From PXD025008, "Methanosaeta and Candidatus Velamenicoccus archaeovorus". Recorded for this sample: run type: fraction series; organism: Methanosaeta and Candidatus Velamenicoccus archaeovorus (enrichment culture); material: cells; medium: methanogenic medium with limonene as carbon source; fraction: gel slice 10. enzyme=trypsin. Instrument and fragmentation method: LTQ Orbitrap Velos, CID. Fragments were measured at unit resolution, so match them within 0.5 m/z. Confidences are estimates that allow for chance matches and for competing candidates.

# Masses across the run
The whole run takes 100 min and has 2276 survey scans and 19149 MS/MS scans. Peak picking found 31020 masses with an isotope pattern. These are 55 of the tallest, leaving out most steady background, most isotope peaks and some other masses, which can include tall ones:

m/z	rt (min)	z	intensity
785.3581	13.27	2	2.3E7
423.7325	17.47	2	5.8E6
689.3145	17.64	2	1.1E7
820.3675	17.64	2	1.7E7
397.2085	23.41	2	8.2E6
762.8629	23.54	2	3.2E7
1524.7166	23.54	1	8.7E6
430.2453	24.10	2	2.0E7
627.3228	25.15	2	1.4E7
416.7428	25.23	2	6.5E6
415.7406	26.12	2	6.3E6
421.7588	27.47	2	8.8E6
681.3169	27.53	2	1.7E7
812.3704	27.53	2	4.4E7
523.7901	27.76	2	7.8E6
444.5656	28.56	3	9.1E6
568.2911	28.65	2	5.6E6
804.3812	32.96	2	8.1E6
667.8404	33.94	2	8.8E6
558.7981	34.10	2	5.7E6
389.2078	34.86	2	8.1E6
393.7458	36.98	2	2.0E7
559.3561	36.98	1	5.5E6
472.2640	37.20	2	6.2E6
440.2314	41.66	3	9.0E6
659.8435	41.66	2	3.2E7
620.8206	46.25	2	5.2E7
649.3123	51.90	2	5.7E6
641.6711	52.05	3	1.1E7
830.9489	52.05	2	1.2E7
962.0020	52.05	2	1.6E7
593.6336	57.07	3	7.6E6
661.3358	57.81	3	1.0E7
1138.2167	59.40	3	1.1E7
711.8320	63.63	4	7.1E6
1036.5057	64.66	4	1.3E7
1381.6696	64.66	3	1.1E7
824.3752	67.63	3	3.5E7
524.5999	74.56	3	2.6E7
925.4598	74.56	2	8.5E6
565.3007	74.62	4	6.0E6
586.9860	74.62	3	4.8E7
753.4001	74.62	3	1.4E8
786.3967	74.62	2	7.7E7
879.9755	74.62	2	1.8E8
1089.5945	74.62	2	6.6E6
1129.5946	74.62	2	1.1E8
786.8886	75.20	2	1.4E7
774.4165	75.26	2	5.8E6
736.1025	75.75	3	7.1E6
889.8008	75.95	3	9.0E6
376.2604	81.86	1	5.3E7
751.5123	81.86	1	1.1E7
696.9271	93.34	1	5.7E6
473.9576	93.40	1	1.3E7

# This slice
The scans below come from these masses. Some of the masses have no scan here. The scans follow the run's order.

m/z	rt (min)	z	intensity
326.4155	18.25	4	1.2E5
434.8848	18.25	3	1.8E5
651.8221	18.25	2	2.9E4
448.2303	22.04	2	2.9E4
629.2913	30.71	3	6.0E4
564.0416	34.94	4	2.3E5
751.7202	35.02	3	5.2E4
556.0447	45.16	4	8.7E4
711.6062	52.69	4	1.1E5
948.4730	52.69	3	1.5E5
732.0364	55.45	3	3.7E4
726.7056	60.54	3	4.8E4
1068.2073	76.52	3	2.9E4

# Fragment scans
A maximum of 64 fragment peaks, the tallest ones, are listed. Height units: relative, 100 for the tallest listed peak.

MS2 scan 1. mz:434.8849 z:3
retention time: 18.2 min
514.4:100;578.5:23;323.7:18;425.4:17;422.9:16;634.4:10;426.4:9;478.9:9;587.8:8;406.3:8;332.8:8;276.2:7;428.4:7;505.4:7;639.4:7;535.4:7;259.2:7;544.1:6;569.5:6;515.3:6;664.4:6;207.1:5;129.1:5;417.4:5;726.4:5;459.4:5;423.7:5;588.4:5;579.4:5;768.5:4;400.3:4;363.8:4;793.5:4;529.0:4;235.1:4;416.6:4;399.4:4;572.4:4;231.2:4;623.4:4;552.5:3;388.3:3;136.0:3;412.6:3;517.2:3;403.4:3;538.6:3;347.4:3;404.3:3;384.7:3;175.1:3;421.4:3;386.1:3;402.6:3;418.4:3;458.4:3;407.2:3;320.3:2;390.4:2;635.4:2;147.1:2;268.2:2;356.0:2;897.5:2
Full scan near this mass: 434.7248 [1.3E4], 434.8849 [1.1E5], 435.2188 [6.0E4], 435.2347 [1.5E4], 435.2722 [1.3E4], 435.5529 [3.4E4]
Match: FKAYEEEMKK, 99%
Fragment matches:
514.4:100 (y8(2+));578.5:23 (y9(2+));323.7:18 (y5-H2O(2+));425.4:17 (?);422.9:16 (?);634.4:10 (?);426.4:9 (?);478.9:9 (y7(2+));587.8:8 (?);406.3:8 (y3);332.8:8 (y5(2+));276.2:7 (b2);428.4:7 (?);505.4:7 (?);639.4:7 (b5);535.4:7 (y4);259.2:7 (?);544.1:6 (?);569.5:6 (?);515.3:6 (?);664.4:6 (y5);207.1:5 (?);129.1:5 (?);417.4:5 (?);726.4:5 (?);459.4:5 (?);423.7:5 (?);588.4:5 (?);579.4:5 (?);768.5:4 (b6);400.3:4 (?);363.8:4 (?);793.5:4 (y6);529.0:4 (?);235.1:4 (?);416.6:4 (?);399.4:4 (?);572.4:4 (?);231.2:4 (?);623.4:4 (?);552.5:3 (?);388.3:3 (?);136.0:3 (imm(Y));412.6:3 (?);517.2:3 (?);403.4:3 (?);538.6:3 (?);347.4:3 (b3);404.3:3 (?);384.7:3 (b6(2+));175.1:3 (?);421.4:3 (?);386.1:3 (?);402.6:3 (?);418.4:3 (?);458.4:3 (?);407.2:3 (y3+i);320.3:2 (b5(2+));390.4:2 (?);635.4:2 (?);147.1:2 (y1);268.2:2 (?);356.0:2 (?);897.5:2 (b7)

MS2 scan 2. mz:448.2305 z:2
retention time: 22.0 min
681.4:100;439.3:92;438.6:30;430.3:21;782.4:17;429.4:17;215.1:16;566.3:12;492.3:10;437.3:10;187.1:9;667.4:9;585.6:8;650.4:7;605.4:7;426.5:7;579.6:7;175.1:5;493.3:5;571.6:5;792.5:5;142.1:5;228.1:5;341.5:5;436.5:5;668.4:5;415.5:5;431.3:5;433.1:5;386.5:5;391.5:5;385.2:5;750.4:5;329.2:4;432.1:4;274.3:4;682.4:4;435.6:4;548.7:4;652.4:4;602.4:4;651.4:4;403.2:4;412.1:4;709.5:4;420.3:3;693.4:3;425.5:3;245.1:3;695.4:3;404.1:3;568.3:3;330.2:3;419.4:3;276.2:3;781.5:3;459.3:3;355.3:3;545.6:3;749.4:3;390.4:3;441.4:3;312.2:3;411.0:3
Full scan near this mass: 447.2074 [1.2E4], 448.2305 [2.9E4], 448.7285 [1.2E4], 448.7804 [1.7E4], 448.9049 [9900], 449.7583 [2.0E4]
Match: LTDEYVR, 99%
Fragment matches:
681.4:100 (y5);439.3:92 (precursor-H2O(2+));438.6:30 (?);430.3:21 (?);782.4:17 (y6);429.4:17 (?);215.1:16 (b2);566.3:12 (y4);492.3:10 (?);437.3:10 (y3);187.1:9 (a2);667.4:9 (?);585.6:8 (?);650.4:7 (?);605.4:7 (?);426.5:7 (?);579.6:7 (?);175.1:5 (y1);493.3:5 (?);571.6:5 (?);792.5:5 (?);142.1:5 (?);228.1:5 (?);341.5:5 (?);436.5:5 (?);668.4:5 (?);415.5:5 (?);431.3:5 (?);433.1:5 (?);386.5:5 (?);391.5:5 (?);385.2:5 (?);750.4:5 (?);329.2:4 (?);432.1:4 (?);274.3:4 (y2);682.4:4 (y5+i);435.6:4 (?);548.7:4 (?);652.4:4 (?);602.4:4 (?);651.4:4 (?);403.2:4 (?);412.1:4 (?);709.5:4 (?);420.3:3 (?);693.4:3 (a6);425.5:3 (?);245.1:3 (?);695.4:3 (?);404.1:3 (?);568.3:3 (?);330.2:3 (?);419.4:3 (?);276.2:3 (?);781.5:3 (?);459.3:3 (b4);355.3:3 (?);545.6:3 (?);749.4:3 (?);390.4:3 (?);441.4:3 (?);312.2:3 (b3-H2O);411.0:3 (?)

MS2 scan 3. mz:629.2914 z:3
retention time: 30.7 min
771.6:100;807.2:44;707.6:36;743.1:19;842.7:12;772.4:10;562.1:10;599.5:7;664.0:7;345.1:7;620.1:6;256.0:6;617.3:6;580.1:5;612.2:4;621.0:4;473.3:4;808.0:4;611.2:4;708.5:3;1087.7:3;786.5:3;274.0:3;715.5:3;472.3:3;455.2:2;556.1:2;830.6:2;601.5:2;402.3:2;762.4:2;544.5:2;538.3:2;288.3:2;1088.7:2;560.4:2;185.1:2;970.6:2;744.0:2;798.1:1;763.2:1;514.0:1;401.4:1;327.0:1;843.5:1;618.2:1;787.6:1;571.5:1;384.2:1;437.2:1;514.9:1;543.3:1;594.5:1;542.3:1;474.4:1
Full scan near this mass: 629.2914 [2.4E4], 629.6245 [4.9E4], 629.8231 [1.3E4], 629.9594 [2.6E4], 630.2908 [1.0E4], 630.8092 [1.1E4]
Match: DSAAGASEPVGHADTEMIK, 99%
Fragment matches:
771.6:100 (y15(2+));807.2:44 (y7 or y16(2+));707.6:36 (y13(2+));743.1:19 (y14(2+));842.7:12 (y17(2+));772.4:10 (?);562.1:10 (y17(3+));599.5:7 (y11(2+));664.0:7 (y12(2+));345.1:7 (b4);620.1:6 (?);256.0:6 (b3-H2O);617.3:6 (?);580.1:5 (?);612.2:4 (?);621.0:4 (?);473.3:4 (b6);808.0:4 (?);611.2:4 (?);708.5:3 (?);1087.7:3 (?);786.5:3 (?);274.0:3 (b3);715.5:3 (?);472.3:3 (?);455.2:2 (b6-H2O);556.1:2 (?);830.6:2 (?);601.5:2 (?);402.3:2 (b5);762.4:2 (y15-H2O(2+));544.5:2 (?);538.3:2 (?);288.3:2 (?);1088.7:2 (?);560.4:2 (?);185.1:2 (?);970.6:2 (?);744.0:2 (?);798.1:1 (?);763.2:1 (?);514.0:1 (?);401.4:1 (?);327.0:1 (?);843.5:1 (?);618.2:1 (?);787.6:1 (?);571.5:1 (?);384.2:1 (?);437.2:1 (?);514.9:1 (?);543.3:1 (?);594.5:1 (?);542.3:1 (?);474.4:1 (b6+i)

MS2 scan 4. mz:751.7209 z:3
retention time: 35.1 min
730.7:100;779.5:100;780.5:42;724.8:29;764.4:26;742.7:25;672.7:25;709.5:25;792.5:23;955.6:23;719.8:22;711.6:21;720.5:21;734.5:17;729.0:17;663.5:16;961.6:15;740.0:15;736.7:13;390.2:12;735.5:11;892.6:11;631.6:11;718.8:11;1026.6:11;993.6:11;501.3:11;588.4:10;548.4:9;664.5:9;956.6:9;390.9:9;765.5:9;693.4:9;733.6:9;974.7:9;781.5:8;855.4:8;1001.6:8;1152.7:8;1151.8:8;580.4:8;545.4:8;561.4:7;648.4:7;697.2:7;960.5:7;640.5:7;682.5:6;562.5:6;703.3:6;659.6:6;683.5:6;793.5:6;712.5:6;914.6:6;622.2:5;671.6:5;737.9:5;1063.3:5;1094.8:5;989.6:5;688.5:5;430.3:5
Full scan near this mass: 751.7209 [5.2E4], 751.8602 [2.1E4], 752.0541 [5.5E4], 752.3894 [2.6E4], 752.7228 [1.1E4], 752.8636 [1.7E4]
Match: KNM[+15.9949]M[+15.9949]QVPLQGTTIPHDVVGR, 99%
Fragment matches:
730.7:100 (?);779.5:100 (y7);780.5:42 (y7+i);724.8:29 (?);764.4:26 (b6);742.7:25 (?);672.7:25 (?);709.5:25 (?);792.5:23 (?);955.6:23 (?);719.8:22 (?);711.6:21 (?);720.5:21 (?);734.5:17 (?);729.0:17 (b13-H2O(2+));663.5:16 (?);961.6:15 (?);740.0:15 (?);736.7:13 (?);390.2:12 (b3);735.5:11 (?);892.6:11 (y8);631.6:11 (?);718.8:11 (?);1026.6:11 (?);993.6:11 (y9);501.3:11 (?);588.4:10 (?);548.4:9 (?);664.5:9 (?);956.6:9 (?);390.9:9 (?);765.5:9 (b6+i);693.4:9 (?);733.6:9 (?);974.7:9 (b8);781.5:8 (?);855.4:8 (b15(2+));1001.6:8 (?);1152.7:8 (?);1151.8:8 (y11);580.4:8 (b10(2+));545.4:8 (y5);561.4:7 (?);648.4:7 (b5-NH3);697.2:7 (y13(2+));960.5:7 (?);640.5:7 (y12(2+));682.5:6 (y6);562.5:6 (?);703.3:6 (?);659.6:6 (?);683.5:6 (?);793.5:6 (?);712.5:6 (?);914.6:6 (?);622.2:5 (?);671.6:5 (?);737.9:5 (?);1063.3:5 (y19(2+));1094.8:5 (y10);989.6:5 (?);688.5:5 (?);430.3:5 (y4)

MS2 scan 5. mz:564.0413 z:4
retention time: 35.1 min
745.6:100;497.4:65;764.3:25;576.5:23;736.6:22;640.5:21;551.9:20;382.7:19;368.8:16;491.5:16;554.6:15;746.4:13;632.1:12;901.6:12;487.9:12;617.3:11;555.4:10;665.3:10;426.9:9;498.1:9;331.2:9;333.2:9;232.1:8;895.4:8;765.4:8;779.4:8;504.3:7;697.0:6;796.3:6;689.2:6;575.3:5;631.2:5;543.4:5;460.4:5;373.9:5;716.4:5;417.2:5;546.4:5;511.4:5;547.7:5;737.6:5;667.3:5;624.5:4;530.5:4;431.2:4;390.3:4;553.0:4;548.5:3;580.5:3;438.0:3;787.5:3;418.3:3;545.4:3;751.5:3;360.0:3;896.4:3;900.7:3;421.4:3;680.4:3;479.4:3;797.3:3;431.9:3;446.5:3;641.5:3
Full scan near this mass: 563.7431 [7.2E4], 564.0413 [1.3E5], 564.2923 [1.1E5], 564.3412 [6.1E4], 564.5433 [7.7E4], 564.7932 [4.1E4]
Same neutral mass as scan 4, in a different charge state and at about the same time. The peaks in common include that scan's b6, b10(2+), y5, y7, y12(2+) and y13(2+).
Match: KNM[+15.9949]M[+15.9949]QVPLQGTTIPHDVVGR, 99%
Fragment matches:
745.6:100 (y14(2+));497.4:65 (y14(3+) or y9(2+));764.3:25 (b6);576.5:23 (y11(2+));736.6:22 (y14-H2O(2+));640.5:21 (y12(2+));551.9:20 (b9(2+));382.7:19 (b6(2+));368.8:16 (?);491.5:16 (?);554.6:15 (?);746.4:13 (?);632.1:12 (?);901.6:12 (?);487.9:12 (b8(2+));617.3:11 (?);555.4:10 (?);665.3:10 (b5);426.9:9 (?);498.1:9 (?);331.2:9 (y3);333.2:9 (b5(2+));232.1:8 (y2);895.4:8 (?);765.4:8 (b6+i);779.4:8 (y7);504.3:7 (?);697.0:6 (y13(2+));796.3:6 (?);689.2:6 (?);575.3:5 (?);631.2:5 (?);543.4:5 (?);460.4:5 (?);373.9:5 (?);716.4:5 (?);417.2:5 (?);546.4:5 (?);511.4:5 (?);547.7:5 (?);737.6:5 (?);667.3:5 (?);624.5:4 (?);530.5:4 (?);431.2:4 (?);390.3:4 (?);553.0:4 (?);548.5:3 (?);580.5:3 (b10(2+));438.0:3 (?);787.5:3 (?);418.3:3 (?);545.4:3 (y5);751.5:3 (?);360.0:3 (?);896.4:3 (?);900.7:3 (?);421.4:3 (?);680.4:3 (?);479.4:3 (?);797.3:3 (?);431.9:3 (?);446.5:3 (?);641.5:3 (?)

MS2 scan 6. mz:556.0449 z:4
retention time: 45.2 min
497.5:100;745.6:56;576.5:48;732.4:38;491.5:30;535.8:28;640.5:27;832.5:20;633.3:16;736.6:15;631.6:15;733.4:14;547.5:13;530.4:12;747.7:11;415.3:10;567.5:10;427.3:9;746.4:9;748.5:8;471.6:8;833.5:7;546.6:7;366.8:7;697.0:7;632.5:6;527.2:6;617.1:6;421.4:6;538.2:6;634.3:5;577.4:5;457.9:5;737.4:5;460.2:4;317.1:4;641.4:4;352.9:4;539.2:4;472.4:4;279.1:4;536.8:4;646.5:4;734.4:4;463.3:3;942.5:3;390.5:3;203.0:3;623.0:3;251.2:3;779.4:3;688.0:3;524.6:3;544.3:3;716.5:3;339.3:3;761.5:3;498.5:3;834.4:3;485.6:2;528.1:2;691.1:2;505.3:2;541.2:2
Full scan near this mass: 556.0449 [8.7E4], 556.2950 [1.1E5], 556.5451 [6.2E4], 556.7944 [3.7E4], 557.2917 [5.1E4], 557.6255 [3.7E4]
Relative to scan 5, this peptide measures about 31.99 Da lighter. Recurring here: that scan's y7, y11(2+), y12(2+), y13(2+) and y14(2+). Shifted by that mass, divided by the ion's charge: that scan's b5 to 633.3, b6 to 732.4, b9(2+) to 535.8.
Match: KNMMQVPLQGTTIPHDVVGR, 99%
Fragment matches:
497.5:100 (y14(3+) or y9(2+));745.6:56 (y14(2+));576.5:48 (y11(2+));732.4:38 (b6);491.5:30 (?);535.8:28 (b9(2+));640.5:27 (y12(2+));832.5:20 (?);633.3:16 (b5);736.6:15 (y14-H2O(2+));631.6:15 (?);733.4:14 (b6+i);547.5:13 (?);530.4:12 (y15(3+));747.7:11 (?);415.3:10 (b7(2+));567.5:10 (?);427.3:9 (y12(3+));746.4:9 (?);748.5:8 (?);471.6:8 (?);833.5:7 (?);546.6:7 (?);366.8:7 (?);697.0:7 (y13(2+));632.5:6 (?);527.2:6 (?);617.1:6 (?);421.4:6 (?);538.2:6 (?);634.3:5 (b5+i);577.4:5 (?);457.9:5 (?);737.4:5 (?);460.2:4 (?);317.1:4 (?);641.4:4 (?);352.9:4 (?);539.2:4 (?);472.4:4 (?);279.1:4 (?);536.8:4 (?);646.5:4 (?);734.4:4 (?);463.3:3 (?);942.5:3 (b8);390.5:3 (?);203.0:3 (?);623.0:3 (?);251.2:3 (?);779.4:3 (y7);688.0:3 (?);524.6:3 (?);544.3:3 (?);716.5:3 (?);339.3:3 (?);761.5:3 (?);498.5:3 (?);834.4:3 (?);485.6:2 (?);528.1:2 (?);691.1:2 (?);505.3:2 (b4);541.2:2 (?)

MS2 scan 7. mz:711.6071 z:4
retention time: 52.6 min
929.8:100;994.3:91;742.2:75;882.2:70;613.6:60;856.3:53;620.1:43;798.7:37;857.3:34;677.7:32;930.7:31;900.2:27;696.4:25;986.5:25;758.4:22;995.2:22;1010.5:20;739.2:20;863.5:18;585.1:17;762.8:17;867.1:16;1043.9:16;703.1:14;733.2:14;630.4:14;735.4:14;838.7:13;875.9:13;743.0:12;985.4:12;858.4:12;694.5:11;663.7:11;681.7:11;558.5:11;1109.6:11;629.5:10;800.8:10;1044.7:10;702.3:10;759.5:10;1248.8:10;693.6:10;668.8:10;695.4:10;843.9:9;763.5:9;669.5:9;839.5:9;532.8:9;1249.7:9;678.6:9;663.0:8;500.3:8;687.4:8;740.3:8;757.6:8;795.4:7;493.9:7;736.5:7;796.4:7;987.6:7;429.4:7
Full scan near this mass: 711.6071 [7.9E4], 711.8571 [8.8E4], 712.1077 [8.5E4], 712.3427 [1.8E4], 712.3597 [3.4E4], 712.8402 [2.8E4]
Match: SLDEGQQVEFDIEQGPKGEQAVNVVK, 99%
Fragment matches:
929.8:100 (y17(2+));994.3:91 (y18(2+));742.2:75 (y14(2+));882.2:70 (y24(3+));613.6:60 (y12(2+));856.3:53 (y16(2+));620.1:43 (y17(3+));798.7:37 (y15(2+));857.3:34 (?);677.7:32 (y13(2+));930.7:31 (?);900.2:27 (?);696.4:25 (?);986.5:25 (b9);758.4:22 (b7);995.2:22 (?);1010.5:20 (?);739.2:20 (?);863.5:18 (?);585.1:17 (y11(2+));762.8:17 (?);867.1:16 (?);1043.9:16 (y19(2+) or b19(2+));703.1:14 (?);733.2:14 (?);630.4:14 (b6);735.4:14 (?);838.7:13 (b15(2+));875.9:13 (?);743.0:12 (?);985.4:12 (?);858.4:12 (?);694.5:11 (?);663.7:11 (?);681.7:11 (?);558.5:11 (y5);1109.6:11 (?);629.5:10 (y6);800.8:10 (y22(3+) or b14-H2O(2+));1044.7:10 (?);702.3:10 (?);759.5:10 (b7+i);1248.8:10 (?);693.6:10 (?);668.8:10 (?);695.4:10 (?);843.9:9 (?);763.5:9 (?);669.5:9 (?);839.5:9 (?);532.8:9 (y15(3+));1249.7:9 (?);678.6:9 (?);663.0:8 (?);500.3:8 (?);687.4:8 (?);740.3:8 (?);757.6:8 (y7);795.4:7 (?);493.9:7 (b9(2+));736.5:7 (?);796.4:7 (?);987.6:7 (b9+i);429.4:7 (b8(2+))

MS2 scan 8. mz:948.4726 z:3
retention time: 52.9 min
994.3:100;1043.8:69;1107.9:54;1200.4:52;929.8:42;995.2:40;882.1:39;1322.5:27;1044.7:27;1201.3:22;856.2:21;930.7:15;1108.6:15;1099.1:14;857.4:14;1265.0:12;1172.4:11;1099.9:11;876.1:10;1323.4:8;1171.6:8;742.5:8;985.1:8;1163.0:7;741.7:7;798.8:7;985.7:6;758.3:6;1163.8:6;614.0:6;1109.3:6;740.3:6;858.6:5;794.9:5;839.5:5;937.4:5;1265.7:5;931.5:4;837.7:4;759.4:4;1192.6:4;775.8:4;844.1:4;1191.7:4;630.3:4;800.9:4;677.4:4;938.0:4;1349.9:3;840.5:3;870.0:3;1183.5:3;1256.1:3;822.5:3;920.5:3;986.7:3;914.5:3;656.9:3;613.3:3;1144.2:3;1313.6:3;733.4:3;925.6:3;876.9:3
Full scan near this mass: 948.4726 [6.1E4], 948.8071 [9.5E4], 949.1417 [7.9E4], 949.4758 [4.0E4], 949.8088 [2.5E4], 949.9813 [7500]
The same neutral mass as scan 7, at another charge and at about the same time. Shared peaks include that scan's b6, b7, y13(2+), y16(2+), y17(2+), y18(2+) and y24(3+).
Match: SLDEGQQVEFDIEQGPKGEQAVNVVK, 99%
Fragment matches:
994.3:100 (y18(2+));1043.8:69 (y19(2+));1107.9:54 (y20(2+) or b20(2+));1200.4:52 (y22(2+));929.8:42 (y17(2+));995.2:40 (?);882.1:39 (y24(3+));1322.5:27 (y24(2+));1044.7:27 (?);1201.3:22 (?);856.2:21 (y16(2+));930.7:15 (?);1108.6:15 (?);1099.1:14 (?);857.4:14 (?);1265.0:12 (y23(2+));1172.4:11 (?);1099.9:11 (?);876.1:10 (y24-H2O(3+) or y24-NH3(3+));1323.4:8 (?);1171.6:8 (y21(2+));742.5:8 (?);985.1:8 (?);1163.0:7 (?);741.7:7 (?);798.8:7 (?);985.7:6 (?);758.3:6 (b7);1163.8:6 (?);614.0:6 (?);1109.3:6 (?);740.3:6 (?);858.6:5 (?);794.9:5 (?);839.5:5 (?);937.4:5 (?);1265.7:5 (?);931.5:4 (?);837.7:4 (?);759.4:4 (?);1192.6:4 (?);775.8:4 (?);844.1:4 (?);1191.7:4 (?);630.3:4 (b6);800.9:4 (?);677.4:4 (y13(2+));938.0:4 (?);1349.9:3 (?);840.5:3 (?);870.0:3 (?);1183.5:3 (?);1256.1:3 (?);822.5:3 (?);920.5:3 (?);986.7:3 (?);914.5:3 (?);656.9:3 (?);613.3:3 (?);1144.2:3 (?);1313.6:3 (?);733.4:3 (?);925.6:3 (y9-H2O);876.9:3 (?)

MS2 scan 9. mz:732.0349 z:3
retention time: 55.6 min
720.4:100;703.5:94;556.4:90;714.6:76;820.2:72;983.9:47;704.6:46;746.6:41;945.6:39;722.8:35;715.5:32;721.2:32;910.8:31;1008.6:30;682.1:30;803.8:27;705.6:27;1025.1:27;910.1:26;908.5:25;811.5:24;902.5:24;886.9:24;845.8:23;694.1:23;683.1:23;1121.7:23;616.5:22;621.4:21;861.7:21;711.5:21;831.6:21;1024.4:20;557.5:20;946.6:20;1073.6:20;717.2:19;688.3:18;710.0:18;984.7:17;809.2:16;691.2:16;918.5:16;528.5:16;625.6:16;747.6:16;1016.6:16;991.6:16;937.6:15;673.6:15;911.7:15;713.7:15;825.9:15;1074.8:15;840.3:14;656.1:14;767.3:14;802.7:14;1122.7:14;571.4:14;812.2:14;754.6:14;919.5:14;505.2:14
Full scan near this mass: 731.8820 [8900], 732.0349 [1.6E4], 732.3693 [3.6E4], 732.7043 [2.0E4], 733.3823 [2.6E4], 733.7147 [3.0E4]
Match: NNM[+15.9949]EFDKIIQNQFPAQIK, 99%
Fragment matches:
720.4:100 (?);703.5:94 (y6);556.4:90 (y5);714.6:76 (y12(2+));820.2:72 (b13(2+));983.9:47 (y16(2+));704.6:46 (y6+i);746.6:41 (b12(2+));945.6:39 (y8);722.8:35 (?);715.5:32 (?);721.2:32 (?);910.8:31 (?);1008.6:30 (b8);682.1:30 (?);803.8:27 (?);705.6:27 (?);1025.1:27 (?);910.1:26 (y15(2+));908.5:25 (?);811.5:24 (?);902.5:24 (?);886.9:24 (?);845.8:23 (y14(2+));694.1:23 (?);683.1:23 (?);1121.7:23 (b9);616.5:22 (?);621.4:21 (?);861.7:21 (?);711.5:21 (?);831.6:21 (y7);1024.4:20 (?);557.5:20 (y5+i);946.6:20 (y8+i);1073.6:20 (y9);717.2:19 (?);688.3:18 (?);710.0:18 (?);984.7:17 (?);809.2:16 (?);691.2:16 (?);918.5:16 (?);528.5:16 (?);625.6:16 (b10(2+));747.6:16 (?);1016.6:16 (?);991.6:16 (?);937.6:15 (?);673.6:15 (?);911.7:15 (?);713.7:15 (?);825.9:15 (?);1074.8:15 (y9+i);840.3:14 (?);656.1:14 (?);767.3:14 (b6);802.7:14 (?);1122.7:14 (b9+i);571.4:14 (?);812.2:14 (?);754.6:14 (?);919.5:14 (?);505.2:14 (b4)

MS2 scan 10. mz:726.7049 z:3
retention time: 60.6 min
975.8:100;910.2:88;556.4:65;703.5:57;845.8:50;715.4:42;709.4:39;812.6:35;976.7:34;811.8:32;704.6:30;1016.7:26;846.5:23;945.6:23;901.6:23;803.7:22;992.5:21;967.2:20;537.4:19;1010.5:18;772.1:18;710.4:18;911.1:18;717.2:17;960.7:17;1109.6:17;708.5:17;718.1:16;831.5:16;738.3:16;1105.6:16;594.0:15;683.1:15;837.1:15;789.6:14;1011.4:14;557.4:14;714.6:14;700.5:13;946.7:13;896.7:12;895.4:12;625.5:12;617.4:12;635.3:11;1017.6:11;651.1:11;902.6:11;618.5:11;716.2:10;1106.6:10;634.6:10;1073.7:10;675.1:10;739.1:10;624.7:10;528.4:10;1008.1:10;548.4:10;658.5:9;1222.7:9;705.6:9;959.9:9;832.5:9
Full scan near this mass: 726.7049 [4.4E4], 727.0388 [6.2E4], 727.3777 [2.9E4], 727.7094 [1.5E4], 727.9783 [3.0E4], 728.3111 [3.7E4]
Compared with scan 9, this peptide measures about 15.99 Da lighter. The peaks in common include that scan's y5, y6, y7, y8, y9, y12(2+), y14(2+) and y15(2+). Shifted by that mass, divided by the ion's charge: that scan's b8 to 992.5, b9 to 1105.6, b10(2+) to 617.4, b13(2+) to 811.8, y16(2+) to 975.8.
Match: NNMEFDKIIQNQFPAQIK, 99%
Fragment matches:
975.8:100 (y16(2+));910.2:88 (y15(2+));556.4:65 (y5);703.5:57 (y6);845.8:50 (y14(2+));715.4:42 (?);709.4:39 (?);812.6:35 (?);976.7:34 (?);811.8:32 (b13(2+));704.6:30 (y6+i);1016.7:26 (b17(2+));846.5:23 (?);945.6:23 (y8);901.6:23 (?);803.7:22 (?);992.5:21 (b8);967.2:20 (?);537.4:19 (y9(2+));1010.5:18 (?);772.1:18 (y13(2+));710.4:18 (?);911.1:18 (?);717.2:17 (?);960.7:17 (?);1109.6:17 (?);708.5:17 (?);718.1:16 (?);831.5:16 (y7);738.3:16 (?);1105.6:16 (b9);594.0:15 (y10(2+));683.1:15 (?);837.1:15 (?);789.6:14 (?);1011.4:14 (?);557.4:14 (y5+i);714.6:14 (y12(2+));700.5:13 (?);946.7:13 (y8+i);896.7:12 (?);895.4:12 (?);625.5:12 (?);617.4:12 (b10(2+));635.3:11 (?);1017.6:11 (?);651.1:11 (?);902.6:11 (?);618.5:11 (?);716.2:10 (?);1106.6:10 (b9+i);634.6:10 (?);1073.7:10 (y9);675.1:10 (?);739.1:10 (?);624.7:10 (?);528.4:10 (?);1008.1:10 (?);548.4:10 (?);658.5:9 (?);1222.7:9 (?);705.6:9 (?);959.9:9 (?);832.5:9 (y7+i)

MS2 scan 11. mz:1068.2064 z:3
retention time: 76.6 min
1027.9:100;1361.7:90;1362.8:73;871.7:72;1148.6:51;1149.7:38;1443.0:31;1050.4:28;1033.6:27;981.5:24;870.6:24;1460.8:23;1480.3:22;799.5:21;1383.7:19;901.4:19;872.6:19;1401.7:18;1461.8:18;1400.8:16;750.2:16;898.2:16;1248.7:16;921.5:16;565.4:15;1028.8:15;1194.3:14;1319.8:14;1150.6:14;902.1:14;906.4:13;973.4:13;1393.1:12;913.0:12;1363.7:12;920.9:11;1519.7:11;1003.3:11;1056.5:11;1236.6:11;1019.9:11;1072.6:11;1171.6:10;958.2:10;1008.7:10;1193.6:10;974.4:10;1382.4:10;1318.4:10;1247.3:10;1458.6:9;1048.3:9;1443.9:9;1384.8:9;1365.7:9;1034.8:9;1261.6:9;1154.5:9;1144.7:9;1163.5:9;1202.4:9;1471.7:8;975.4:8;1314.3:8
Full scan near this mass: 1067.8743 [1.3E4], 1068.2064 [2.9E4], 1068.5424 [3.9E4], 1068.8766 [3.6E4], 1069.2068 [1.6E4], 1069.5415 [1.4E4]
Match: DQPGGLYEIVN[+0.9840]TLGGNLVNVDYAYAFVTAK, 90%
Fragment matches:
1027.9:100 (b20(2+));1361.7:90 (y12);1362.8:73 (y12+i);871.7:72 (b17(2+));1148.6:51 (y10);1149.7:38 (y10+i);1443.0:31 (b27(2+));1050.4:28 (?);1033.6:27 (y9);981.5:24 (?);870.6:24 (y8);1460.8:23 (y13);1480.3:22 (y28(2+));799.5:21 (y7);1383.7:19 (b13-H2O);901.4:19 (?);872.6:19 (?);1401.7:18 (b13);1461.8:18 (y13+i);1400.8:16 (?);750.2:16 (?);898.2:16 (?);1248.7:16 (?);921.5:16 (b18(2+));565.4:15 (y5);1028.8:15 (?);1194.3:14 (?);1319.8:14 (b25(2+));1150.6:14 (?);902.1:14 (?);906.4:13 (?);973.4:13 (b9);1393.1:12 (?);913.0:12 (?);1363.7:12 (?);920.9:11 (?);1519.7:11 (?);1003.3:11 (?);1056.5:11 (?);1236.6:11 (y23(2+));1019.9:11 (?);1072.6:11 (b10);1171.6:10 (?);958.2:10 (y18(2+));1008.7:10 (y19(2+));1193.6:10 (b23-H2O(2+));974.4:10 (b9+i);1382.4:10 (?);1318.4:10 (y24(2+));1247.3:10 (?);1458.6:9 (?);1048.3:9 (?);1443.9:9 (?);1384.8:9 (b13-H2O+i);1365.7:9 (?);1034.8:9 (y9+i);1261.6:9 (?);1154.5:9 (?);1144.7:9 (?);1163.5:9 (?);1202.4:9 (?);1471.7:8 (?);975.4:8 (?);1314.3:8 (?)

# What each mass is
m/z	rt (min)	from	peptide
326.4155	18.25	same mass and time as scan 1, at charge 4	FKAYEEEMKK
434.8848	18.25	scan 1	FKAYEEEMKK
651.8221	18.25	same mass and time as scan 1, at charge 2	FKAYEEEMKK
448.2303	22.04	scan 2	LTDEYVR
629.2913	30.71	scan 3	DSAAGASEPVGHADTEMIK
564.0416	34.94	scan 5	KNM[+15.9949]M[+15.9949]QVPLQGTTIPHDVVGR
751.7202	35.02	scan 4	KNM[+15.9949]M[+15.9949]QVPLQGTTIPHDVVGR
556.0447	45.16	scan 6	KNMMQVPLQGTTIPHDVVGR
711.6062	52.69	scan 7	SLDEGQQVEFDIEQGPKGEQAVNVVK
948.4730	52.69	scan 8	SLDEGQQVEFDIEQGPKGEQAVNVVK
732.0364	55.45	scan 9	NNM[+15.9949]EFDKIIQNQFPAQIK
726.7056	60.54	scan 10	NNMEFDKIIQNQFPAQIK
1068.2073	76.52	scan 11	DQPGGLYEIVN[+0.9840]TLGGNLVNVDYAYAFVTAK